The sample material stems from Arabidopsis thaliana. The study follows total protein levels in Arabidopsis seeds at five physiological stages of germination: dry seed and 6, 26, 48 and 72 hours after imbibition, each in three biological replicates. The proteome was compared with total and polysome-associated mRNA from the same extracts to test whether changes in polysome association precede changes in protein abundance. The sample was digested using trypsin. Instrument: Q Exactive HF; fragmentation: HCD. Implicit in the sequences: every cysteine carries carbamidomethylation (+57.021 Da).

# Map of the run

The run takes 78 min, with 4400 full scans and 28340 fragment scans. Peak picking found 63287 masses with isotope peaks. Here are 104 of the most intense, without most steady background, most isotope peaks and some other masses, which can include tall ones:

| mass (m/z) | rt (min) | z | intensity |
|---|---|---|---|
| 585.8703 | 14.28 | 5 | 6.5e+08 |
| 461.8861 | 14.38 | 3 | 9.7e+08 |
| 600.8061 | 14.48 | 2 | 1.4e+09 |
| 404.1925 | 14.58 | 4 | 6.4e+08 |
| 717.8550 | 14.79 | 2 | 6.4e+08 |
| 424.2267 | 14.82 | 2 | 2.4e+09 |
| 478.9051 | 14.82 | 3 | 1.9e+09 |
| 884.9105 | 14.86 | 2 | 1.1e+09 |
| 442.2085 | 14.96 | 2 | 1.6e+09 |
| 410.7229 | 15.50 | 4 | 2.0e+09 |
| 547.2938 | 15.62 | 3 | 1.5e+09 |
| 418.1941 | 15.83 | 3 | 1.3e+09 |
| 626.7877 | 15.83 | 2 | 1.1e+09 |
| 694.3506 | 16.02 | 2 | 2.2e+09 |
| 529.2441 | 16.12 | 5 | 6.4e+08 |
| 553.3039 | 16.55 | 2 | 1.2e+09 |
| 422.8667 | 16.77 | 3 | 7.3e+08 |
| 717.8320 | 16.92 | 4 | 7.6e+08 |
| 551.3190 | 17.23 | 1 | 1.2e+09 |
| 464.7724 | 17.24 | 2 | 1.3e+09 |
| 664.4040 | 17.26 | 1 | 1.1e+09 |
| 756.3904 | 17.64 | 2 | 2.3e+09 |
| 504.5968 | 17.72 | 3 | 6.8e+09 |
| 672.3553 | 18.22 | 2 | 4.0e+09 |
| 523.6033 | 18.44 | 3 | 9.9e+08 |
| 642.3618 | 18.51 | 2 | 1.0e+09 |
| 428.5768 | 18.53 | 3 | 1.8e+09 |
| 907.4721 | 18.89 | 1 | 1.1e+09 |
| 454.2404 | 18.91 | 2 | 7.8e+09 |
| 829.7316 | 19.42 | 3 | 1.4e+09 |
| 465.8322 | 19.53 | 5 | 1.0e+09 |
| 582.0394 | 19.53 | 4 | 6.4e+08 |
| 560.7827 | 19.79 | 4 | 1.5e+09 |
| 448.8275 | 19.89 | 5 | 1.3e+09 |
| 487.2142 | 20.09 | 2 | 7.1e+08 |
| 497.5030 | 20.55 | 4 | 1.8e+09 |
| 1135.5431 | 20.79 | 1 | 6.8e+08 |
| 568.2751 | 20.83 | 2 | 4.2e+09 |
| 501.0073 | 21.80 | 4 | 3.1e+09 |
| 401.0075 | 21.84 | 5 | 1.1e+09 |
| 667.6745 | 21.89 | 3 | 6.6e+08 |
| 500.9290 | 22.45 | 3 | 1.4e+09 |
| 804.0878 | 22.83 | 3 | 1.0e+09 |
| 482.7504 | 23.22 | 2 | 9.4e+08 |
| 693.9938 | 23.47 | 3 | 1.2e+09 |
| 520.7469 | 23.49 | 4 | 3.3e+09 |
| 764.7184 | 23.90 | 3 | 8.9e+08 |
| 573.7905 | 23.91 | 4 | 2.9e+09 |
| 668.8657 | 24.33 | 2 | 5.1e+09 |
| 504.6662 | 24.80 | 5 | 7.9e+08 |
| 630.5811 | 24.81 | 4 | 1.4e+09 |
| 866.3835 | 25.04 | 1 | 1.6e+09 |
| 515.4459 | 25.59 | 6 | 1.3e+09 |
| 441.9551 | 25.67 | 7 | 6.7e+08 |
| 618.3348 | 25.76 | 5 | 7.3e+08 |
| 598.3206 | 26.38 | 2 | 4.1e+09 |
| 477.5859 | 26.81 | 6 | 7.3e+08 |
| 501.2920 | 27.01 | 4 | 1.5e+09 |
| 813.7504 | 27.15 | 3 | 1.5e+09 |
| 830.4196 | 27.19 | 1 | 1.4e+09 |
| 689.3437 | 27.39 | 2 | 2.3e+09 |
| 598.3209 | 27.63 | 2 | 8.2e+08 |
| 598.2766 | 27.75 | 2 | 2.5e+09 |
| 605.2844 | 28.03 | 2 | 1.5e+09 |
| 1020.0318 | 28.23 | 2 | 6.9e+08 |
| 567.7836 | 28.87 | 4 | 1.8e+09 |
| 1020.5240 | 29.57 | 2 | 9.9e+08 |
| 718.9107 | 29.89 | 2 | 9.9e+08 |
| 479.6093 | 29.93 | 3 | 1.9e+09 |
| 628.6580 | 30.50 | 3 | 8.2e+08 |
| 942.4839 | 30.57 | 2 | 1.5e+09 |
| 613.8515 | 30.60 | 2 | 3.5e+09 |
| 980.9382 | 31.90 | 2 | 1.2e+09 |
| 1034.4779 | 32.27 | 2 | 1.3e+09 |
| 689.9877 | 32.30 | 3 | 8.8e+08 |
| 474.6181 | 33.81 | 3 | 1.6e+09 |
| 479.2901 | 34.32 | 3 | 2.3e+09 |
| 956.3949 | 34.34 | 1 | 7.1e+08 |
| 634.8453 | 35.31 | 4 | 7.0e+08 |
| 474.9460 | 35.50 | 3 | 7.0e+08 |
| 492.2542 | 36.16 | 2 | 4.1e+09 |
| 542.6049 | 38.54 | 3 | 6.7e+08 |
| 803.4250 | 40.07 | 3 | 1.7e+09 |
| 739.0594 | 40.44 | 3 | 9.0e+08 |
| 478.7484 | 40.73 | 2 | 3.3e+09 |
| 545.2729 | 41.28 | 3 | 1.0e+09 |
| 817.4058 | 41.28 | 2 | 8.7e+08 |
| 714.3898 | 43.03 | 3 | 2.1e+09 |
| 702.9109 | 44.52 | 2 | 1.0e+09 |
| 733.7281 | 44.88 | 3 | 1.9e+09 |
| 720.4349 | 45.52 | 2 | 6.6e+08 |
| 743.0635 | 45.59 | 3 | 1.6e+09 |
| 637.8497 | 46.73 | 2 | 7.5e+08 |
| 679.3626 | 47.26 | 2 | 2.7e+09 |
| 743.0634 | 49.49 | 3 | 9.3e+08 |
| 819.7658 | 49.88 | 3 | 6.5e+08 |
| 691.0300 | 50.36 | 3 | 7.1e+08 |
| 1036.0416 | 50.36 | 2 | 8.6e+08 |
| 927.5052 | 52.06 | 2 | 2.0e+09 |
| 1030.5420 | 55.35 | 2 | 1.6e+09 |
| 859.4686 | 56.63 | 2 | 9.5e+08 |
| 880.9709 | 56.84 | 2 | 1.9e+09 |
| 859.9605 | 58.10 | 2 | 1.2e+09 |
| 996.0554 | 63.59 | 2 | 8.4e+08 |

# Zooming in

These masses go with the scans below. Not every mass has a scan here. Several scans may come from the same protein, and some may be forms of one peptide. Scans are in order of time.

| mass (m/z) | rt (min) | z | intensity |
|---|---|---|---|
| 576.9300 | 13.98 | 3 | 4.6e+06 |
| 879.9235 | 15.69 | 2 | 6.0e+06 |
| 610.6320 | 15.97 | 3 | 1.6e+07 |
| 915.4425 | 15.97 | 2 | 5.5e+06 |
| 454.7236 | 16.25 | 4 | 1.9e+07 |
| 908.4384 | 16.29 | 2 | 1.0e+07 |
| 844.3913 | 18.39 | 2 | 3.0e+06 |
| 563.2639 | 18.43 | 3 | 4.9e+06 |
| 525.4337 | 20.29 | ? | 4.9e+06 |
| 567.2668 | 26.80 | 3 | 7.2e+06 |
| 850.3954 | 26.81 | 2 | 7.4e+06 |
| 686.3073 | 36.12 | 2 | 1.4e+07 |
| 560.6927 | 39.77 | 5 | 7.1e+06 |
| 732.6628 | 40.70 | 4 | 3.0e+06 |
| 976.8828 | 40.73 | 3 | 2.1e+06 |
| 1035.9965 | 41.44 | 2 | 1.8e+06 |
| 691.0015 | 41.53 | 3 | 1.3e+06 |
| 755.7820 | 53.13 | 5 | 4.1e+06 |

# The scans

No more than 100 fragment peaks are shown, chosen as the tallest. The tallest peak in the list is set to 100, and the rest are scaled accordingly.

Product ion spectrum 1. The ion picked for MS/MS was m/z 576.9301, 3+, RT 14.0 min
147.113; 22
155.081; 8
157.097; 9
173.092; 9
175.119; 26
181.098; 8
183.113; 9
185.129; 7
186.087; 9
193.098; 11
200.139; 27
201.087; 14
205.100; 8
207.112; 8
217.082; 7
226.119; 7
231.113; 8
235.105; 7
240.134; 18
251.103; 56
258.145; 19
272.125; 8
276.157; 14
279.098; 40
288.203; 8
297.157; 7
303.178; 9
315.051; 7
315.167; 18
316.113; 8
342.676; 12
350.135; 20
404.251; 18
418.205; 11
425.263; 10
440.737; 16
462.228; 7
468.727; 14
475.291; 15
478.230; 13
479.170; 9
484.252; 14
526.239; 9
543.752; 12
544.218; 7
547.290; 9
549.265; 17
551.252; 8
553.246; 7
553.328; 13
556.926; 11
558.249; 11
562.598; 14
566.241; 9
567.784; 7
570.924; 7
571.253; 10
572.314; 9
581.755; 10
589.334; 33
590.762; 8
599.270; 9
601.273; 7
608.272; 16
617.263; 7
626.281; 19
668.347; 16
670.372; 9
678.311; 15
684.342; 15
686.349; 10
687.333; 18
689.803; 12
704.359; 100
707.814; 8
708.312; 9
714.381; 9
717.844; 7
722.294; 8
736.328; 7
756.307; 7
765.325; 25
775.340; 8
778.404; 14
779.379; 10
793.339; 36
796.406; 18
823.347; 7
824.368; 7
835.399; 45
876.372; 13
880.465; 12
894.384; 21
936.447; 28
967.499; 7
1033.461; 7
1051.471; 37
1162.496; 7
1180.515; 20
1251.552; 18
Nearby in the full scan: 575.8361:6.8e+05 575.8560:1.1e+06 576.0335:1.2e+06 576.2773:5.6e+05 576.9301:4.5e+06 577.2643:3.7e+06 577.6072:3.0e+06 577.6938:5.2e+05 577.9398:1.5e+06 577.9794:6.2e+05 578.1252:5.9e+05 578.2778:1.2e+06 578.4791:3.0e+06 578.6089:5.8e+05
Assignments: 147.113 is y1, 173.092 is int AE-CO, 183.113 is b2-NH3, 186.087 is int NA, 200.139 is b2, 201.087 is int AE, 217.082 is int DT, 251.103 is int DY-CO, 258.145 is y2-H2O, 276.157 is y2, 279.098 is int DY, 297.157 is b3-H2O, 315.167 is b3, 316.113 is int AED, 350.135 is int DYA, 404.251 is y3, 418.205 is y7++, 468.727 is y8++, 475.291 is y4, 478.230 is b4, 526.239 is y9++, 549.265 is b5, 570.924 is prec-H2O+++, 571.253 is prec-NH3+++, 581.755 is y10-H2O++, 589.334 is y5, 590.762 is y10++, 626.281 is y11++, 678.311 is b6, 686.349 is y6-H2O, 687.333 is y6-NH3, 704.359 is y6, 707.814 is y12++, 708.312 is y12++ M+1, 765.325 is y13++, 793.339 is b7, 835.399 is y7, 876.372 is b8-H2O, 894.384 is b8, 936.447 is y8, 1033.461 is y9-H2O, 1051.471 is y9, 1162.496 is y10-H2O, 1180.515 is y10, 1251.552 is y11
Top candidate: AKDYAEDTMDNAKEK, near certain, 99%

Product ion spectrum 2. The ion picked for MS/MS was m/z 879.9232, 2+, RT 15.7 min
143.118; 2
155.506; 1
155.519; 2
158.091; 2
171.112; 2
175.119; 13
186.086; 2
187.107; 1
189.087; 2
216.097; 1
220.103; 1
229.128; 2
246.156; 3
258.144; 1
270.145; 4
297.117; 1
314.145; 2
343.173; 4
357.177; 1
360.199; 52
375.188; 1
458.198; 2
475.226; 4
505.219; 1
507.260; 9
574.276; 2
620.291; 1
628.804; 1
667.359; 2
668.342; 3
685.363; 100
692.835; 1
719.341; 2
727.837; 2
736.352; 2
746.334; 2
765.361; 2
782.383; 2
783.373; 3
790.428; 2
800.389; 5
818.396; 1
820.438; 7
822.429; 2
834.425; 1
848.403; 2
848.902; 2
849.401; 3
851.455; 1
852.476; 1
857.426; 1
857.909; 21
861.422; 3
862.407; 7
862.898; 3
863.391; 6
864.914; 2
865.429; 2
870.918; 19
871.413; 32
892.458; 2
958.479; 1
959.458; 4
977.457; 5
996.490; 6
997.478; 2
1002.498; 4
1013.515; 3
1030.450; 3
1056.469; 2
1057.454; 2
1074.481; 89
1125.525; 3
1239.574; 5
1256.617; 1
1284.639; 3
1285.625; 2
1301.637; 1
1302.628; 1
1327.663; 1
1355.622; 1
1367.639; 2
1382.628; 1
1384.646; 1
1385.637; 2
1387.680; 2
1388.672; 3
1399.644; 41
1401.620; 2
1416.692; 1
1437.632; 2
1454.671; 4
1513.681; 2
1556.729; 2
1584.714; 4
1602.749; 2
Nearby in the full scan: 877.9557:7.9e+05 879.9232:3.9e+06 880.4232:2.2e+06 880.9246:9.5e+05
Assignments: 158.091 is y1-NH3, 175.119 is y1, 186.086 is int NA, 187.107 is int SV, 189.087 is b2, 216.097 is int SQ, 229.128 is y2-NH3, 246.156 is y2, 270.145 is b3-H2O, 343.173 is y3-NH3, 357.177 is b4-H2O, 360.199 is y3, 375.188 is b4, 458.198 is y4-NH3, 475.226 is y4, 507.260 is y9++, 620.291 is y11-NH3++, 628.804 is y11++, 667.359 is y6-H2O, 668.342 is y6-NH3, 685.363 is y6, 692.835 is y12++, 727.837 is y13-NH3++, 736.352 is y13++, 746.334 is b7, 782.383 is y7-H2O, 783.373 is y7-NH3, 800.389 is y7, 870.918 is prec-H2O++, 871.413 is prec-NH3++, 959.458 is b9, 996.490 is y9-NH3, 1013.515 is y9, 1056.469 is b10-H2O, 1057.454 is b10-NH3, 1074.481 is b10, 1125.525 is y10-NH3, 1239.574 is y11-NH3, 1367.639 is y12-NH3, 1382.628 is b13-NH3, 1384.646 is y12, 1385.637 is y12 M+1, 1399.644 is b13, 1454.671 is y13-NH3, 1513.681 is b14, 1556.729 is a15, 1584.714 is b15
Top candidate: TSVSQNEGRDPLDNAR, near certain, 99%

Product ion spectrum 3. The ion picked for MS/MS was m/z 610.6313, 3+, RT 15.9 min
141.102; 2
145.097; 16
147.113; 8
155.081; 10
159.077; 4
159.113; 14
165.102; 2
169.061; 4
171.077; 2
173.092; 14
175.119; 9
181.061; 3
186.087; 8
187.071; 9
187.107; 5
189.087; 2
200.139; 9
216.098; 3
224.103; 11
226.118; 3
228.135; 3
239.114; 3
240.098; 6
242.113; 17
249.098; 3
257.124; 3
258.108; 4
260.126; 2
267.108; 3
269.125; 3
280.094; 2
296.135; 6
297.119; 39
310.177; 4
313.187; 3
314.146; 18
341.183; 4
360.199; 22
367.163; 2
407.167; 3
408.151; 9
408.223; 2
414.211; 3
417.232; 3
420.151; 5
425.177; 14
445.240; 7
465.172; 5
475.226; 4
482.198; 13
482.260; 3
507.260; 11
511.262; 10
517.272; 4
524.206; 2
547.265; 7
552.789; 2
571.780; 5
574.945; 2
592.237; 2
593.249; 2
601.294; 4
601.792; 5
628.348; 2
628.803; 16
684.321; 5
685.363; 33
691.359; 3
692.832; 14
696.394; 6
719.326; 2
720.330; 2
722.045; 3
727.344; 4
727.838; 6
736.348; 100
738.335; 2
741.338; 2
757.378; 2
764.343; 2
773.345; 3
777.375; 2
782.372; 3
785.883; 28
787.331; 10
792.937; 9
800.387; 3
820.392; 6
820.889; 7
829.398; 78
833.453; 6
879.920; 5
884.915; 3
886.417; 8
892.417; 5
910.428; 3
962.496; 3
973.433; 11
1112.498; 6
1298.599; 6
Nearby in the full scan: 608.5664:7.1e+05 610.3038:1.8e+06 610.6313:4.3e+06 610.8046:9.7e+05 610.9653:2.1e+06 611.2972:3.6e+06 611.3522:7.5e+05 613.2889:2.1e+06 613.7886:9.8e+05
Relative to scan 2, the neutral mass is about 71.04 Da heavier. Recurring here: scan 2's y3, y4, y6, y7, y9++, y11++, y12++ and y13++. Shifted by that mass: that scan's b2 to 260.126 (b3 here).
Assignments: 145.097 is a2, 155.081 is b2-H2O, 159.077 is int EG-CO, 159.113 is int SV-CO, 169.061 is int EG-H2O, 171.077 is int TS-H2O, 173.092 is b2, 175.119 is y1, 186.087 is int NA, 187.071 is int EG, 187.107 is int SV, 189.087 is int TS, 216.098 is int SQ, 242.113 is b3-H2O, 260.126 is b3, 341.183 is b4-H2O, 360.199 is y3, 475.226 is y4, 507.260 is y9++, 571.780 is y10++, 628.803 is y11++, 684.321 is y12-NH3++, 685.363 is y6, 692.832 is y12++, 727.838 is y13-NH3++, 736.348 is y13++, 777.375 is y14-NH3++, 782.372 is y7-H2O, 785.883 is y14++, 800.387 is y7, 820.392 is y15-H2O++, 820.889 is y15-NH3++, 829.398 is y15++, 879.920 is y16++
Top candidate: ATSVSQNEGRDPLDNAR, near certain, 99%

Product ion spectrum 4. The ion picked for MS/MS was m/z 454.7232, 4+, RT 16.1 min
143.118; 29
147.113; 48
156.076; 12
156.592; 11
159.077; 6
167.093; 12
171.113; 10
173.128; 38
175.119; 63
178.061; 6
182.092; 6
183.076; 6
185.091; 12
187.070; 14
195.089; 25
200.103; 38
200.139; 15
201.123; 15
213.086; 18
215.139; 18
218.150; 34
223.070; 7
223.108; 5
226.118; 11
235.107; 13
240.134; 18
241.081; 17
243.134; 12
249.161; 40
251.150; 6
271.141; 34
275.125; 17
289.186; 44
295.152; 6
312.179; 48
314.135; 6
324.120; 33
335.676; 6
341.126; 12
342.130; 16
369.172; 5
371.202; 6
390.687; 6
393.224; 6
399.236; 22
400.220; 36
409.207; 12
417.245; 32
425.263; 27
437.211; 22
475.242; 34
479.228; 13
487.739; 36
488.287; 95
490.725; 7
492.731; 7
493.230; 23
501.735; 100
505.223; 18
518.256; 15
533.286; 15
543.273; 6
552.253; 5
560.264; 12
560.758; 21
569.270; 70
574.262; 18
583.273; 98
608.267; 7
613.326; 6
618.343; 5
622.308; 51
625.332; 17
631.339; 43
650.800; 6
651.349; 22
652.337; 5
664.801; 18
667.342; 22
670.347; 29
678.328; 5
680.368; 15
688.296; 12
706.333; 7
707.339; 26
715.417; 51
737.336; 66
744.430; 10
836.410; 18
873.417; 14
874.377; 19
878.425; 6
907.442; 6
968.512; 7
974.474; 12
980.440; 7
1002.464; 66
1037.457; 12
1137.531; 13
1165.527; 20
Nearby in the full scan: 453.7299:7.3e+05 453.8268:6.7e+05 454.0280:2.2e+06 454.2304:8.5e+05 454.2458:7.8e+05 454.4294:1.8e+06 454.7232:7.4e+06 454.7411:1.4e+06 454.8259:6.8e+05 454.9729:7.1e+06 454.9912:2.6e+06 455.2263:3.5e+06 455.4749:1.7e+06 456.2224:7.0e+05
Assignments: 147.113 is y1, 200.139 is y2-H2O, 201.123 is y2-NH3, 218.150 is y2, 271.141 is int AQA, 289.186 is y3, 399.236 is y4-H2O, 400.220 is y4-NH3, 417.245 is y4, 437.211 is b7++, 488.287 is y5, 492.731 is b8-H2O++, 501.735 is b8++, 574.262 is b9-H2O++, 583.273 is b9++, 651.349 is y6, 664.801 is b10++, 873.417 is b7, 974.474 is a8, 1002.464 is b8, 1137.531 is a9, 1165.527 is b9
Top candidate: KWREDTGEYYAQAAK, near certain, 99%

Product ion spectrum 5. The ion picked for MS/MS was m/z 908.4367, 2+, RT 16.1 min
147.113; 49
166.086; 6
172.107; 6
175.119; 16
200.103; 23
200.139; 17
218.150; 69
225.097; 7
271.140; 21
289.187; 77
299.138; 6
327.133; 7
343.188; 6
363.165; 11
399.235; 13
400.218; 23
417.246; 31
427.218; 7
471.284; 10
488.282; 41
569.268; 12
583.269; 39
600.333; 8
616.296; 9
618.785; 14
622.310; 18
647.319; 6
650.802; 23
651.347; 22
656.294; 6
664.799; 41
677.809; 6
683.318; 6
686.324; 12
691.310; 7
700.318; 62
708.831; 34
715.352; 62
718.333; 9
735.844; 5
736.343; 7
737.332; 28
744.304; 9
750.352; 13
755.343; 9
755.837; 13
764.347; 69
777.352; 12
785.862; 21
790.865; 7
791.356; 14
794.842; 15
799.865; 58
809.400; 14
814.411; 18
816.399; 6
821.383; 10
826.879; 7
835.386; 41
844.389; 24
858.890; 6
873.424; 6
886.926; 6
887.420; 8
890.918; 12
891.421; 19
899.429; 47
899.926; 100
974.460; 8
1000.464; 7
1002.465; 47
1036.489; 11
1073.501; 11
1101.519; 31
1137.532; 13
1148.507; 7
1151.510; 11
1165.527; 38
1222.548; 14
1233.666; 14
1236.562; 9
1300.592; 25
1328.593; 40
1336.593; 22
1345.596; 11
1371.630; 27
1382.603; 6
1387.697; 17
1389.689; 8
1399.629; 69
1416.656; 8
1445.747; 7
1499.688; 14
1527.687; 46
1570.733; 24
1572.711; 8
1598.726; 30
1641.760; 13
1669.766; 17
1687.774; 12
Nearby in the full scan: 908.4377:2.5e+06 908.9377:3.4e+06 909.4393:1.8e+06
Same neutral mass as scan 4, in a different charge state and at about the same time. Shared peaks include scan 4's b9++, b10++, y1, y2, y3, y4, y5 and y6.
Assignments: 147.113 is y1, 172.107 is int AQ-CO, 200.103 is int AQ, 200.139 is y2-H2O, 218.150 is y2, 271.140 is int AQA, 289.187 is y3, 299.138 is int YY-CO, 327.133 is int YY, 343.188 is int WR, 363.165 is int YAQ, 399.235 is y4-H2O, 400.218 is y4-NH3, 417.246 is y4, 471.284 is b3, 488.282 is y5, 583.269 is b9++, 651.347 is y6, 664.799 is b10++, 691.310 is b11-H2O++, 700.318 is b11++, 715.352 is b5, 755.343 is b12-H2O++, 755.837 is b12-NH3++, 764.347 is b12++, 790.865 is b13-H2O++, 791.356 is b13-NH3++, 799.865 is b13++, 814.411 is y7, 816.399 is b6, 826.879 is b14-NH3++, 835.386 is b14++, 844.389 is y14++, 873.424 is b7, 899.429 is prec-H2O++, 899.926 is prec-NH3++, 1002.465 is b8, 1101.519 is y10, 1137.532 is a9, 1148.507 is b9-NH3, 1165.527 is b9, 1300.592 is a10, 1328.593 is b10, 1345.596 is y12, 1371.630 is a11, 1382.603 is b11-NH3, 1399.629 is b11, 1499.688 is a12, 1527.687 is b12, 1570.733 is a13, 1598.726 is b13, 1641.760 is a14, 1669.766 is b14, 1687.774 is y14
Top candidate: KWREDTGEYYAQAAK, near certain, 99%

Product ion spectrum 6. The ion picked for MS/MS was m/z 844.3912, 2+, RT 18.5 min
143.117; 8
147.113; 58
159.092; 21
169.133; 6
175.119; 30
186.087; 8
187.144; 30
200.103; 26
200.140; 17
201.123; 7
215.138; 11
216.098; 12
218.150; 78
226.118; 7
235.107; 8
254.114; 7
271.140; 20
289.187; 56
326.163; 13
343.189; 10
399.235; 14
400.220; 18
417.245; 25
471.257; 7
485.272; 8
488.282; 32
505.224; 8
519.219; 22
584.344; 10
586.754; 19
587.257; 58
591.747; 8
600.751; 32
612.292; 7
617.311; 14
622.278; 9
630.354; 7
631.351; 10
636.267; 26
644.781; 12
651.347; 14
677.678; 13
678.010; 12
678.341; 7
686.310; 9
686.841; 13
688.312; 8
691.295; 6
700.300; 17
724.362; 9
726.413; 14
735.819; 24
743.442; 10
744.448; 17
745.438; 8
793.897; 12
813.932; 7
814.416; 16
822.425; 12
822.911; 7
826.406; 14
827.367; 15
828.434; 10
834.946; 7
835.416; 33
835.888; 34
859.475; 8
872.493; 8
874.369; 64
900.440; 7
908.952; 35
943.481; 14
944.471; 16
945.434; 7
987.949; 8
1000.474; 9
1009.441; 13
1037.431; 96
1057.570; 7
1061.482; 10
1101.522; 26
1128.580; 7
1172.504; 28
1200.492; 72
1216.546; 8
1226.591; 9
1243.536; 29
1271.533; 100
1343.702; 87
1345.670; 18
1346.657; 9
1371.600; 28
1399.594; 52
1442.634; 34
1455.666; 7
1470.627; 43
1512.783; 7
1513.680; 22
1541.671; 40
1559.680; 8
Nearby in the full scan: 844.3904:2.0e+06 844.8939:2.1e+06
Against scan 5, this peptide measures about 128.09 Da lighter. Shared peaks include scan 5's y1, y2, y3, y4, y5, y6, y7 and y10. Moved by the same mass, divided by the ion's charge: that scan's b3 to 343.189 (b2 here), b5 to 587.257 (b4 here), b8 to 874.369 (b7 here), b9 to 1037.431 (b8 here), b9++ to 519.219 (b8++ here).
Assignments: 147.113 is y1, 159.092 is W immonium, 200.103 is int AQ, 200.140 is y2-H2O, 201.123 is y2-NH3, 218.150 is y2, 235.107 is int YA, 271.140 is int AQA, 289.187 is y3, 326.163 is b2-NH3, 343.189 is b2, 399.235 is y4-H2O, 400.220 is y4-NH3, 417.245 is y4, 471.257 is y5-NH3, 488.282 is y5, 519.219 is b8++, 587.257 is b4, 591.747 is b9-H2O++, 600.751 is b9++, 636.267 is b10++, 651.347 is y6, 691.295 is b11-H2O++, 700.300 is b11++, 735.819 is b12++, 814.416 is y7, 874.369 is b7, 1000.474 is y9, 1009.441 is a8, 1037.431 is b8, 1101.522 is y10, 1172.504 is a9, 1200.492 is b9, 1216.546 is y11, 1243.536 is a10, 1271.533 is b10, 1371.600 is a11, 1399.594 is b11, 1442.634 is a12, 1470.627 is b12, 1541.671 is b13
Top candidate: WREDTGEYYAQAAK, near certain, 99%

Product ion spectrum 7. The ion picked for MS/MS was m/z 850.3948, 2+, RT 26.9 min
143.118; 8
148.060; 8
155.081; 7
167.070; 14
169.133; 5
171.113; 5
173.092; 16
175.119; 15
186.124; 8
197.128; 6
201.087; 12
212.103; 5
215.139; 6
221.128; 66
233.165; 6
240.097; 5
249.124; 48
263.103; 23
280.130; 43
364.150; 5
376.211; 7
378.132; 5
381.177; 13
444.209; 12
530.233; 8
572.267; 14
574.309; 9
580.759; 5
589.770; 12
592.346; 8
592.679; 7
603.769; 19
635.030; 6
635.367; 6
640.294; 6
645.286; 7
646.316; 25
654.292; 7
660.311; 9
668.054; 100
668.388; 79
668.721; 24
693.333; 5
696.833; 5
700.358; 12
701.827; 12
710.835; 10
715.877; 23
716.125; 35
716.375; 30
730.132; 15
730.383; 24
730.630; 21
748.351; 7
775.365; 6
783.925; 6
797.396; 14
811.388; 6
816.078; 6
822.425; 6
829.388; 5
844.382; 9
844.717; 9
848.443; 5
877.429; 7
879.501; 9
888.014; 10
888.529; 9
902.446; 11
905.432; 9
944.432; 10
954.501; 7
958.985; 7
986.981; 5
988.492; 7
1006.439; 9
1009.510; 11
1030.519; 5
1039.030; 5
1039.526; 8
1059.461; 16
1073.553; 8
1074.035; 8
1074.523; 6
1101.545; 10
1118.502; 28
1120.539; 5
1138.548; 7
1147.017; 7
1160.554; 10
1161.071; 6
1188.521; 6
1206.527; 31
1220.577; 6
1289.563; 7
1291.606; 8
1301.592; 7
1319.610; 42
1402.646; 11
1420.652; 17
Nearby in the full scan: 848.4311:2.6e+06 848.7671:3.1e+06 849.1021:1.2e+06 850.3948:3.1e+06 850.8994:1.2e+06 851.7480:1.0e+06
Assignments: 173.092 is a2, 201.087 is b2, 263.103 is y2-NH3, 280.130 is y2, 364.150 is y3-NH3, 378.132 is int DDF, 381.177 is y3, 444.209 is b4, 530.233 is b9++, 572.267 is b5, 603.769 is b10++, 660.311 is b11++, 700.358 is b6, 701.827 is b12-H2O++, 710.835 is b12++, 775.365 is b13-H2O++, 811.388 is b7-H2O, 944.432 is b8, 1059.461 is b9, 1188.521 is b10-H2O, 1206.527 is b10, 1301.592 is b11-H2O, 1319.610 is b11, 1402.646 is b12-H2O, 1420.652 is b12
Top candidate: AEKDQKEDDFITFN, near certain, 99%

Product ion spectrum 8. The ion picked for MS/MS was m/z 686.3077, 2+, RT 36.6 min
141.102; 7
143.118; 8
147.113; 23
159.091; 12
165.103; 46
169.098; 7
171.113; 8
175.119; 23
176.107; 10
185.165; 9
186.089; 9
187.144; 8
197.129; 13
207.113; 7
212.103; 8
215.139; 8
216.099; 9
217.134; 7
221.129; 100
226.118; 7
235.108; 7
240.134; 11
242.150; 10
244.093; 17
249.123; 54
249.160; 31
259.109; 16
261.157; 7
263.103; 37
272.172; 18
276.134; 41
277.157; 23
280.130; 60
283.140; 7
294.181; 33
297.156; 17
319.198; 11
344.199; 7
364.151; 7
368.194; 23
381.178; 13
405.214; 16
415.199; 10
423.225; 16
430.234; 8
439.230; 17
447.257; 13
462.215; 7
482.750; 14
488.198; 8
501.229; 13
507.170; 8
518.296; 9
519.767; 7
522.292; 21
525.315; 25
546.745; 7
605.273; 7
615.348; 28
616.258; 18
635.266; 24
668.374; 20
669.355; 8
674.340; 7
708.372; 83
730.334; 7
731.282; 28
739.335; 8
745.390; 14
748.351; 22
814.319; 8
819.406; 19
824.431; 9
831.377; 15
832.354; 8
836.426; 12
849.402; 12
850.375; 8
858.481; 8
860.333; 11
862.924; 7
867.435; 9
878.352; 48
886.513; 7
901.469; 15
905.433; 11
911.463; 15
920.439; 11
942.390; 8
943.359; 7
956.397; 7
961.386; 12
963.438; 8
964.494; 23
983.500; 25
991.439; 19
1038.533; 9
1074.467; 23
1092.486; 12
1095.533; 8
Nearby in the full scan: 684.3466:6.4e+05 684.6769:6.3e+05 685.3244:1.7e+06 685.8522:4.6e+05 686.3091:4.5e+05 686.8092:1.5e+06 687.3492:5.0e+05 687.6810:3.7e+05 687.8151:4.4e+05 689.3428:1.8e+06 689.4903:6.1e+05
Compared with scan 7, the neutral mass is about 328.17 Da lighter. Shared peaks include scan 7's y2 and y3. Shifted by that mass: that scan's b5 to 244.093 (b2 here), b8 to 616.258 (b5 here), b9 to 731.282 (b6 here), b10 to 878.352 (b7 here), b11 to 991.439 (b8 here).
Assignments: 216.099 is a2, 244.093 is b2, 263.103 is y2-NH3, 280.130 is y2, 364.151 is y3-NH3, 381.178 is y3, 488.198 is int KEDD, 501.229 is b4, 507.170 is int EDDF, 546.745 is b9++, 616.258 is b5, 731.282 is b6, 739.335 is y6-NH3, 860.333 is b7-H2O, 878.352 is b7, 963.438 is a8, 991.439 is b8, 1074.467 is b9-H2O, 1092.486 is b9
Top candidate: DQKEDDFITFN, near certain, 99%

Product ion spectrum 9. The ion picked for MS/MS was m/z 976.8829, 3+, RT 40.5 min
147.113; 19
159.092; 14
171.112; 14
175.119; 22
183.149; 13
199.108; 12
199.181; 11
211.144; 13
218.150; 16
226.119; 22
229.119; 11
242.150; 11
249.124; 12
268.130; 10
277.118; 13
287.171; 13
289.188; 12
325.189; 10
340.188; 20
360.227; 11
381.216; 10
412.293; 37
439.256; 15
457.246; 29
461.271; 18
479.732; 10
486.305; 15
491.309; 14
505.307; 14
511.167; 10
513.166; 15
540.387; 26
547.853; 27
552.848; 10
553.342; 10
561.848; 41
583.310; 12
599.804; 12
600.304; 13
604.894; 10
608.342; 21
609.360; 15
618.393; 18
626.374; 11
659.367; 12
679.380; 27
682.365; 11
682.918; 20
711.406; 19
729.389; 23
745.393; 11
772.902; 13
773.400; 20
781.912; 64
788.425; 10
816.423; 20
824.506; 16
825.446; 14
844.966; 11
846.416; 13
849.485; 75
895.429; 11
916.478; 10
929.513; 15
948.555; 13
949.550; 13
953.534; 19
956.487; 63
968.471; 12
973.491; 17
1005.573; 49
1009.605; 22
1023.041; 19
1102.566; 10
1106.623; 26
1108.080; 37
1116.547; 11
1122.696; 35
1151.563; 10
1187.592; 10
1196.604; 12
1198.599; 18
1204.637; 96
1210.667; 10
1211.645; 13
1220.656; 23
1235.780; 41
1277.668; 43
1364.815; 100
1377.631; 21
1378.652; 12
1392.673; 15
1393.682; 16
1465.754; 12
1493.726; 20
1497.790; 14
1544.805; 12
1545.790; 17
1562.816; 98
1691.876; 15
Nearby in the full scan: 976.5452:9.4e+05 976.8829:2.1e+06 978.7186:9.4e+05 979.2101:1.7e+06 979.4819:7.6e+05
Assignments: 147.113 is y1, 171.112 is int GL, 199.108 is int PT, 218.150 is y2, 242.150 is int GLA, 249.124 is int FT, 289.188 is y3, 340.188 is y7++, 360.227 is y4, 412.293 is b4, 461.271 is y5, 505.307 is b10++, 540.387 is b5, 552.848 is b11-H2O++, 553.342 is b11-NH3++, 561.848 is b11++, 583.310 is int PGESVL, 608.342 is y6, 618.393 is b12++, 679.380 is y7, 682.918 is b13++, 772.902 is y17-H2O++, 773.400 is y17-NH3++, 781.912 is y17++, 849.485 is y9, 948.555 is y10, 949.550 is y10 M+1, 1005.573 is y11, 1009.605 is b10, 1106.623 is y12, 1108.080 is y23-H2O++, 1122.696 is b11, 1220.656 is y13, 1235.780 is b12, 1364.815 is b13, 1465.754 is y16, 1544.805 is y17-H2O, 1545.790 is y17-NH3, 1562.816 is y17, 1691.876 is y18
Top candidate: KGLIKPGESVLIEPTSGNTGVGLAFTAAAK isolated at M+2, near certain, 99%

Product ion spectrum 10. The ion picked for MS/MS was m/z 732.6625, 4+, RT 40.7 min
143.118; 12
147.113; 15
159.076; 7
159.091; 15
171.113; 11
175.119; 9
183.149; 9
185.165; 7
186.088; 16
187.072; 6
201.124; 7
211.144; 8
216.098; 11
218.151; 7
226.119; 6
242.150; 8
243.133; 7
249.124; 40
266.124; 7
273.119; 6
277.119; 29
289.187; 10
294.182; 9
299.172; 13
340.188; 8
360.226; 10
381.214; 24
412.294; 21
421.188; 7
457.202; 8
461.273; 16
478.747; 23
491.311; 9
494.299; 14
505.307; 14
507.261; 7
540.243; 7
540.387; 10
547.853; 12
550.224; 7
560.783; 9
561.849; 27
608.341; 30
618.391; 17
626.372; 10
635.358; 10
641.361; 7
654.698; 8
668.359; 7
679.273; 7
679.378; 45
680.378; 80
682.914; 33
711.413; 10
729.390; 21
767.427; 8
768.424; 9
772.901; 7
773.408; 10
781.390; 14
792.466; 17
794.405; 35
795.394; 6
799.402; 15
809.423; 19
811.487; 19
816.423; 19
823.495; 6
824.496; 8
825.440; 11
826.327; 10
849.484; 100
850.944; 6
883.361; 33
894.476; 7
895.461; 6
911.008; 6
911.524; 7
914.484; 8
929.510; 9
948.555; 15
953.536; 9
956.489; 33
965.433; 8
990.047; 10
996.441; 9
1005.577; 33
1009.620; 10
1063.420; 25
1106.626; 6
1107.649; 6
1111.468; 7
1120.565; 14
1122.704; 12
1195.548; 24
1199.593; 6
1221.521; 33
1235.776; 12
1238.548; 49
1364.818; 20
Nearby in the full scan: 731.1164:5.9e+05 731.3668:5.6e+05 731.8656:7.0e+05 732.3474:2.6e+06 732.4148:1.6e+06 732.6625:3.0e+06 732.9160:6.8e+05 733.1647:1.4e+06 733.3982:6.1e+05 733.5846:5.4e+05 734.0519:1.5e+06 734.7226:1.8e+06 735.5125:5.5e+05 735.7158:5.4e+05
Assignments: 147.113 is y1, 201.124 is y2-NH3, 218.151 is y2, 242.150 is int GLA, 273.119 is int GNT, 289.187 is y3, 340.188 is y7++, 360.226 is y4, 412.294 is b4, 457.202 is int PTSGN, 461.273 is y5, 505.307 is b10++, 540.387 is b5, 561.849 is b11++, 608.341 is y6, 618.391 is b12++, 641.361 is b19+++, 679.378 is y7, 680.378 is y7 M+1, 682.914 is b13++, 772.901 is y17-H2O++, 773.408 is y17-NH3++, 792.466 is y8, 823.495 is b8, 824.496 is b8 M+1, 849.484 is y9, 894.476 is y19-NH3++, 911.008 is b18++, 948.555 is y10, 990.047 is b20++, 1005.577 is y11, 1009.620 is b10, 1106.626 is y12, 1122.704 is b11, 1235.776 is b12, 1364.818 is b13
Top candidate: KGLIKPGESVLIEPTSGNTGVGLAFTAAAK isolated at M+1, near certain, 98%

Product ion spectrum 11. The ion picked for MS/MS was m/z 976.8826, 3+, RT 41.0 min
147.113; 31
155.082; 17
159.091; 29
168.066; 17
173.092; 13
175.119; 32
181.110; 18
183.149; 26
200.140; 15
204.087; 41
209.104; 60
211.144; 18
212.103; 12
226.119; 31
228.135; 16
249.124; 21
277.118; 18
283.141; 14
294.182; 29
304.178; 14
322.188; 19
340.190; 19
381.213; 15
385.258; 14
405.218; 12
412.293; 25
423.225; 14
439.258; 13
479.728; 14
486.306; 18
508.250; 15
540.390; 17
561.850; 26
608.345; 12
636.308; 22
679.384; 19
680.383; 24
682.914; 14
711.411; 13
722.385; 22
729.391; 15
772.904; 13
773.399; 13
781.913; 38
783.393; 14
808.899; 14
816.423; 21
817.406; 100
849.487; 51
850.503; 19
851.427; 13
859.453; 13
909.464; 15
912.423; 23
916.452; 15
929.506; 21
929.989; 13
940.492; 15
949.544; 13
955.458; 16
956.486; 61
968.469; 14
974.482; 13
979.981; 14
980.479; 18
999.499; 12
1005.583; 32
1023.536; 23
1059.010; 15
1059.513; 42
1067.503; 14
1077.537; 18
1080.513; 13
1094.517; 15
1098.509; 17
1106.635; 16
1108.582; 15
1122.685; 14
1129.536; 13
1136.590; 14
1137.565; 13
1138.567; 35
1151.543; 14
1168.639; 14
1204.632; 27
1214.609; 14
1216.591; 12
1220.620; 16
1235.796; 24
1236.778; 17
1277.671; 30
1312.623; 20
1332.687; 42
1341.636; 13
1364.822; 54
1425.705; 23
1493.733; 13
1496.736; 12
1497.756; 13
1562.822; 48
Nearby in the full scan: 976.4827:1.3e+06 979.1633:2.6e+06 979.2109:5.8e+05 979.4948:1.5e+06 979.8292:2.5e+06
Assignments: 147.113 is y1, 200.140 is y2-H2O, 340.190 is y7++, 412.293 is b4, 540.390 is b5, 561.850 is b11++, 608.345 is y6, 679.384 is y7, 680.383 is y7 M+1, 682.914 is b13++, 772.904 is y17-H2O++, 773.399 is y17-NH3++, 781.913 is y17++, 849.487 is y9, 1005.583 is y11, 1106.635 is y12, 1108.582 is y23-NH3++, 1122.685 is b11, 1136.590 is y24-H2O++, 1235.796 is b12, 1277.671 is y14, 1364.822 is b13, 1562.822 is y17
Top candidate: KGLIKPGESVLIEPTSGNTGVGLAFTAAAK isolated at M+2, very likely, 90%

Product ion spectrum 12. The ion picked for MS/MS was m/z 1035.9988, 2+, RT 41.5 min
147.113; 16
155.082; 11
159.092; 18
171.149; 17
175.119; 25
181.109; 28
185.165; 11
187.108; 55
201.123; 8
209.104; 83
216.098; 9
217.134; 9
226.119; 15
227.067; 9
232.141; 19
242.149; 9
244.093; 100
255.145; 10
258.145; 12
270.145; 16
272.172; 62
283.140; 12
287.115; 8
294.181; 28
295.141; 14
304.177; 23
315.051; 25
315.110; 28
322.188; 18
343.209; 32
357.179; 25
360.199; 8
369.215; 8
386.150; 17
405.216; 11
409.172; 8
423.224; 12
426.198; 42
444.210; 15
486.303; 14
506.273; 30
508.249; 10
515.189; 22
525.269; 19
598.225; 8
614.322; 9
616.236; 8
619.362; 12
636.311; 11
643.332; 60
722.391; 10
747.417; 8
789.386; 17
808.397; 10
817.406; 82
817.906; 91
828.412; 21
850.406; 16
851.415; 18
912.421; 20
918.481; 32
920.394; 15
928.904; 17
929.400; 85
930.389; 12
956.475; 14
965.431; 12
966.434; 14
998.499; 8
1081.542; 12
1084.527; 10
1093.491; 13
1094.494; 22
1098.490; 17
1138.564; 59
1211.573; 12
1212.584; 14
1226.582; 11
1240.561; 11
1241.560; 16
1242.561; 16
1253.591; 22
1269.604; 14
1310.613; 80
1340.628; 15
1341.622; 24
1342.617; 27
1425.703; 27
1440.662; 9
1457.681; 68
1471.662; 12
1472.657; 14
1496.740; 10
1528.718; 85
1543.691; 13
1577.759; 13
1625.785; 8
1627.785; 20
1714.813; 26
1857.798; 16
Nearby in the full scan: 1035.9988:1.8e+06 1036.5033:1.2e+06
Assignments: 175.119 is y1, 216.098 is a2, 227.067 is b2-NH3, 244.093 is b2, 255.145 is y2-NH3, 258.145 is int SVA, 272.172 is y2, 343.209 is y3, 357.179 is b3, 405.216 is int QIY, 426.198 is b4-H2O, 444.210 is b4, 506.273 is y4, 525.269 is b5-H2O, 619.362 is y5, 747.417 is y6, 918.481 is y8, 1081.542 is y9, 1138.564 is y10, 1253.591 is y11, 1310.613 is y12, 1440.662 is y13-NH3, 1457.681 is y13, 1528.718 is y14, 1627.785 is y15, 1714.813 is y16
Top candidate: DQISVAFGDGYGNQIYAPR, near certain, 99%
Probable second peptide in the scan: VIPGCAETFQDSSEFQPR (2+), giving 850.406 is y7, 965.431 is y8, 1093.491 is y9, 1240.561 is y10

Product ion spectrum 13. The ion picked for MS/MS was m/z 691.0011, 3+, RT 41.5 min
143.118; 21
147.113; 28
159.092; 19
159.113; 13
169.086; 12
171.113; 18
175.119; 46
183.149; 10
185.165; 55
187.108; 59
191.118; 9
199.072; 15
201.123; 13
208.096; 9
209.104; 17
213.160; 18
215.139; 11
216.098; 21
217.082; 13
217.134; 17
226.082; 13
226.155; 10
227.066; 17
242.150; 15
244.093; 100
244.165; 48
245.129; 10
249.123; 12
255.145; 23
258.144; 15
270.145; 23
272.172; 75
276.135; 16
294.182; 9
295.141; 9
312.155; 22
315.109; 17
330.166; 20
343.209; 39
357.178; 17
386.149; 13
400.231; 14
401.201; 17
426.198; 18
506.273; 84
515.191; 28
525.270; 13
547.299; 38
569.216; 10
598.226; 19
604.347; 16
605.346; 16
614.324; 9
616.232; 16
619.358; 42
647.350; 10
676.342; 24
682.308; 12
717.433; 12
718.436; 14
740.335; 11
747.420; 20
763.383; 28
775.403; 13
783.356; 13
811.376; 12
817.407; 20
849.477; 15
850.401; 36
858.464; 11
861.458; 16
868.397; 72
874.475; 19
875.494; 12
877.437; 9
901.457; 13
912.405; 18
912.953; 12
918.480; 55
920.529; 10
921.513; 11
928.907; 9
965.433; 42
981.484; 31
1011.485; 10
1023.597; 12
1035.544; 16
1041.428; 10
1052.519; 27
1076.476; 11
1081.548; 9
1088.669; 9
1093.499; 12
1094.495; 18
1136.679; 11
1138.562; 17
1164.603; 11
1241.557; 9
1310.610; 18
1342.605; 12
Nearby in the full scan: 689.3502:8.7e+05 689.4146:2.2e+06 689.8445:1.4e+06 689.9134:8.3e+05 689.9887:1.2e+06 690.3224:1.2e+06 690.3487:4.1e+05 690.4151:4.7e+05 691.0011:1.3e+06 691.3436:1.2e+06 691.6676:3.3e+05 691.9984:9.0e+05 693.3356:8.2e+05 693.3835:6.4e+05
The same neutral mass as scan 12, at another charge and at about the same time. Recurring here: scan 12's y3, y4, y5, y6, y8, y9, y10 and y12.
Assignments: 175.119 is y1, 216.098 is a2, 226.082 is b2-H2O, 227.066 is b2-NH3, 244.093 is b2, 245.129 is y4-NH3++, 255.145 is y2-NH3, 258.144 is int SVA, 272.172 is y2, 276.135 is int AFG, 343.209 is y3, 357.178 is b3, 426.198 is b4-H2O, 506.273 is y4, 525.270 is b5-H2O, 619.358 is y5, 747.420 is y6, 861.458 is y7, 901.457 is y8-NH3, 918.480 is y8, 1081.548 is y9, 1138.562 is y10, 1310.610 is y12
Top candidate: DQISVAFGDGYGNQIYAPR, near certain, 99%

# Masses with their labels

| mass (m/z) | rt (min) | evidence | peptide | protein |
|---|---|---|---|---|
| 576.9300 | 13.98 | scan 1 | AKDYAEDTMDNAKEK | Uncharacterized protein (A0A654FRA3) |
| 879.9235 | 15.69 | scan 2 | TSVSQNEGRDPLDNAR | Uncharacterized protein (A0A654FRA3) |
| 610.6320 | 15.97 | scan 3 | ATSVSQNEGRDPLDNAR | Uncharacterized protein (A0A654FRA3) |
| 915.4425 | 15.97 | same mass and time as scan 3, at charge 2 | ATSVSQNEGRDPLDNAR | Uncharacterized protein (A0A654FRA3) |
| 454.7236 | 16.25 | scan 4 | KWREDTGEYYAQAAK | Uncharacterized protein (A0A654FRA3) |
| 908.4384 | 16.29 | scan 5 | KWREDTGEYYAQAAK | Uncharacterized protein (A0A654FRA3) |
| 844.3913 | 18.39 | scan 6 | WREDTGEYYAQAAK | Uncharacterized protein (A0A654FRA3) |
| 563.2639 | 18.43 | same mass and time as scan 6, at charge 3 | WREDTGEYYAQAAK | Uncharacterized protein (A0A654FRA3) |
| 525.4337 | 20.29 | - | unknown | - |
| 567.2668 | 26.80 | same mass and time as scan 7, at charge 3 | AEKDQKEDDFITFN | Uncharacterized protein (A0A654FRA3) |
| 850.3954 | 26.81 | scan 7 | AEKDQKEDDFITFN | Uncharacterized protein (A0A654FRA3) |
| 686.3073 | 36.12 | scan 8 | DQKEDDFITFN | Uncharacterized protein (A0A654FRA3) |
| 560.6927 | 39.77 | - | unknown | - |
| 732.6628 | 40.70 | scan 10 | KGLIKPGESVLIEPTSGNTGVGLAFTAAAK isolated at M+1 | OASA1 (or a close relative) |
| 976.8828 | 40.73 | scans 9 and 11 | KGLIKPGESVLIEPTSGNTGVGLAFTAAAK isolated at M+2 | OASA1 (or a close relative) |
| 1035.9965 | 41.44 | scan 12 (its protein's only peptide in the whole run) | DQISVAFGDGYGNQIYAPR | ATS3B (rests on one peptide) |
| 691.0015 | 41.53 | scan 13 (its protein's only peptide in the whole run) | DQISVAFGDGYGNQIYAPR | ATS3B (rests on one peptide) |
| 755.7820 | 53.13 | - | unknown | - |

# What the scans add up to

- Scans 1, 2, 3, 4, 5, 6, 7 and 8: 7 peptides of Uncharacterized protein (At4g21020, A0A654FRA3). These scans cover residues 40-56, 68-82, 154-168 and 253-266 of its 266 residues.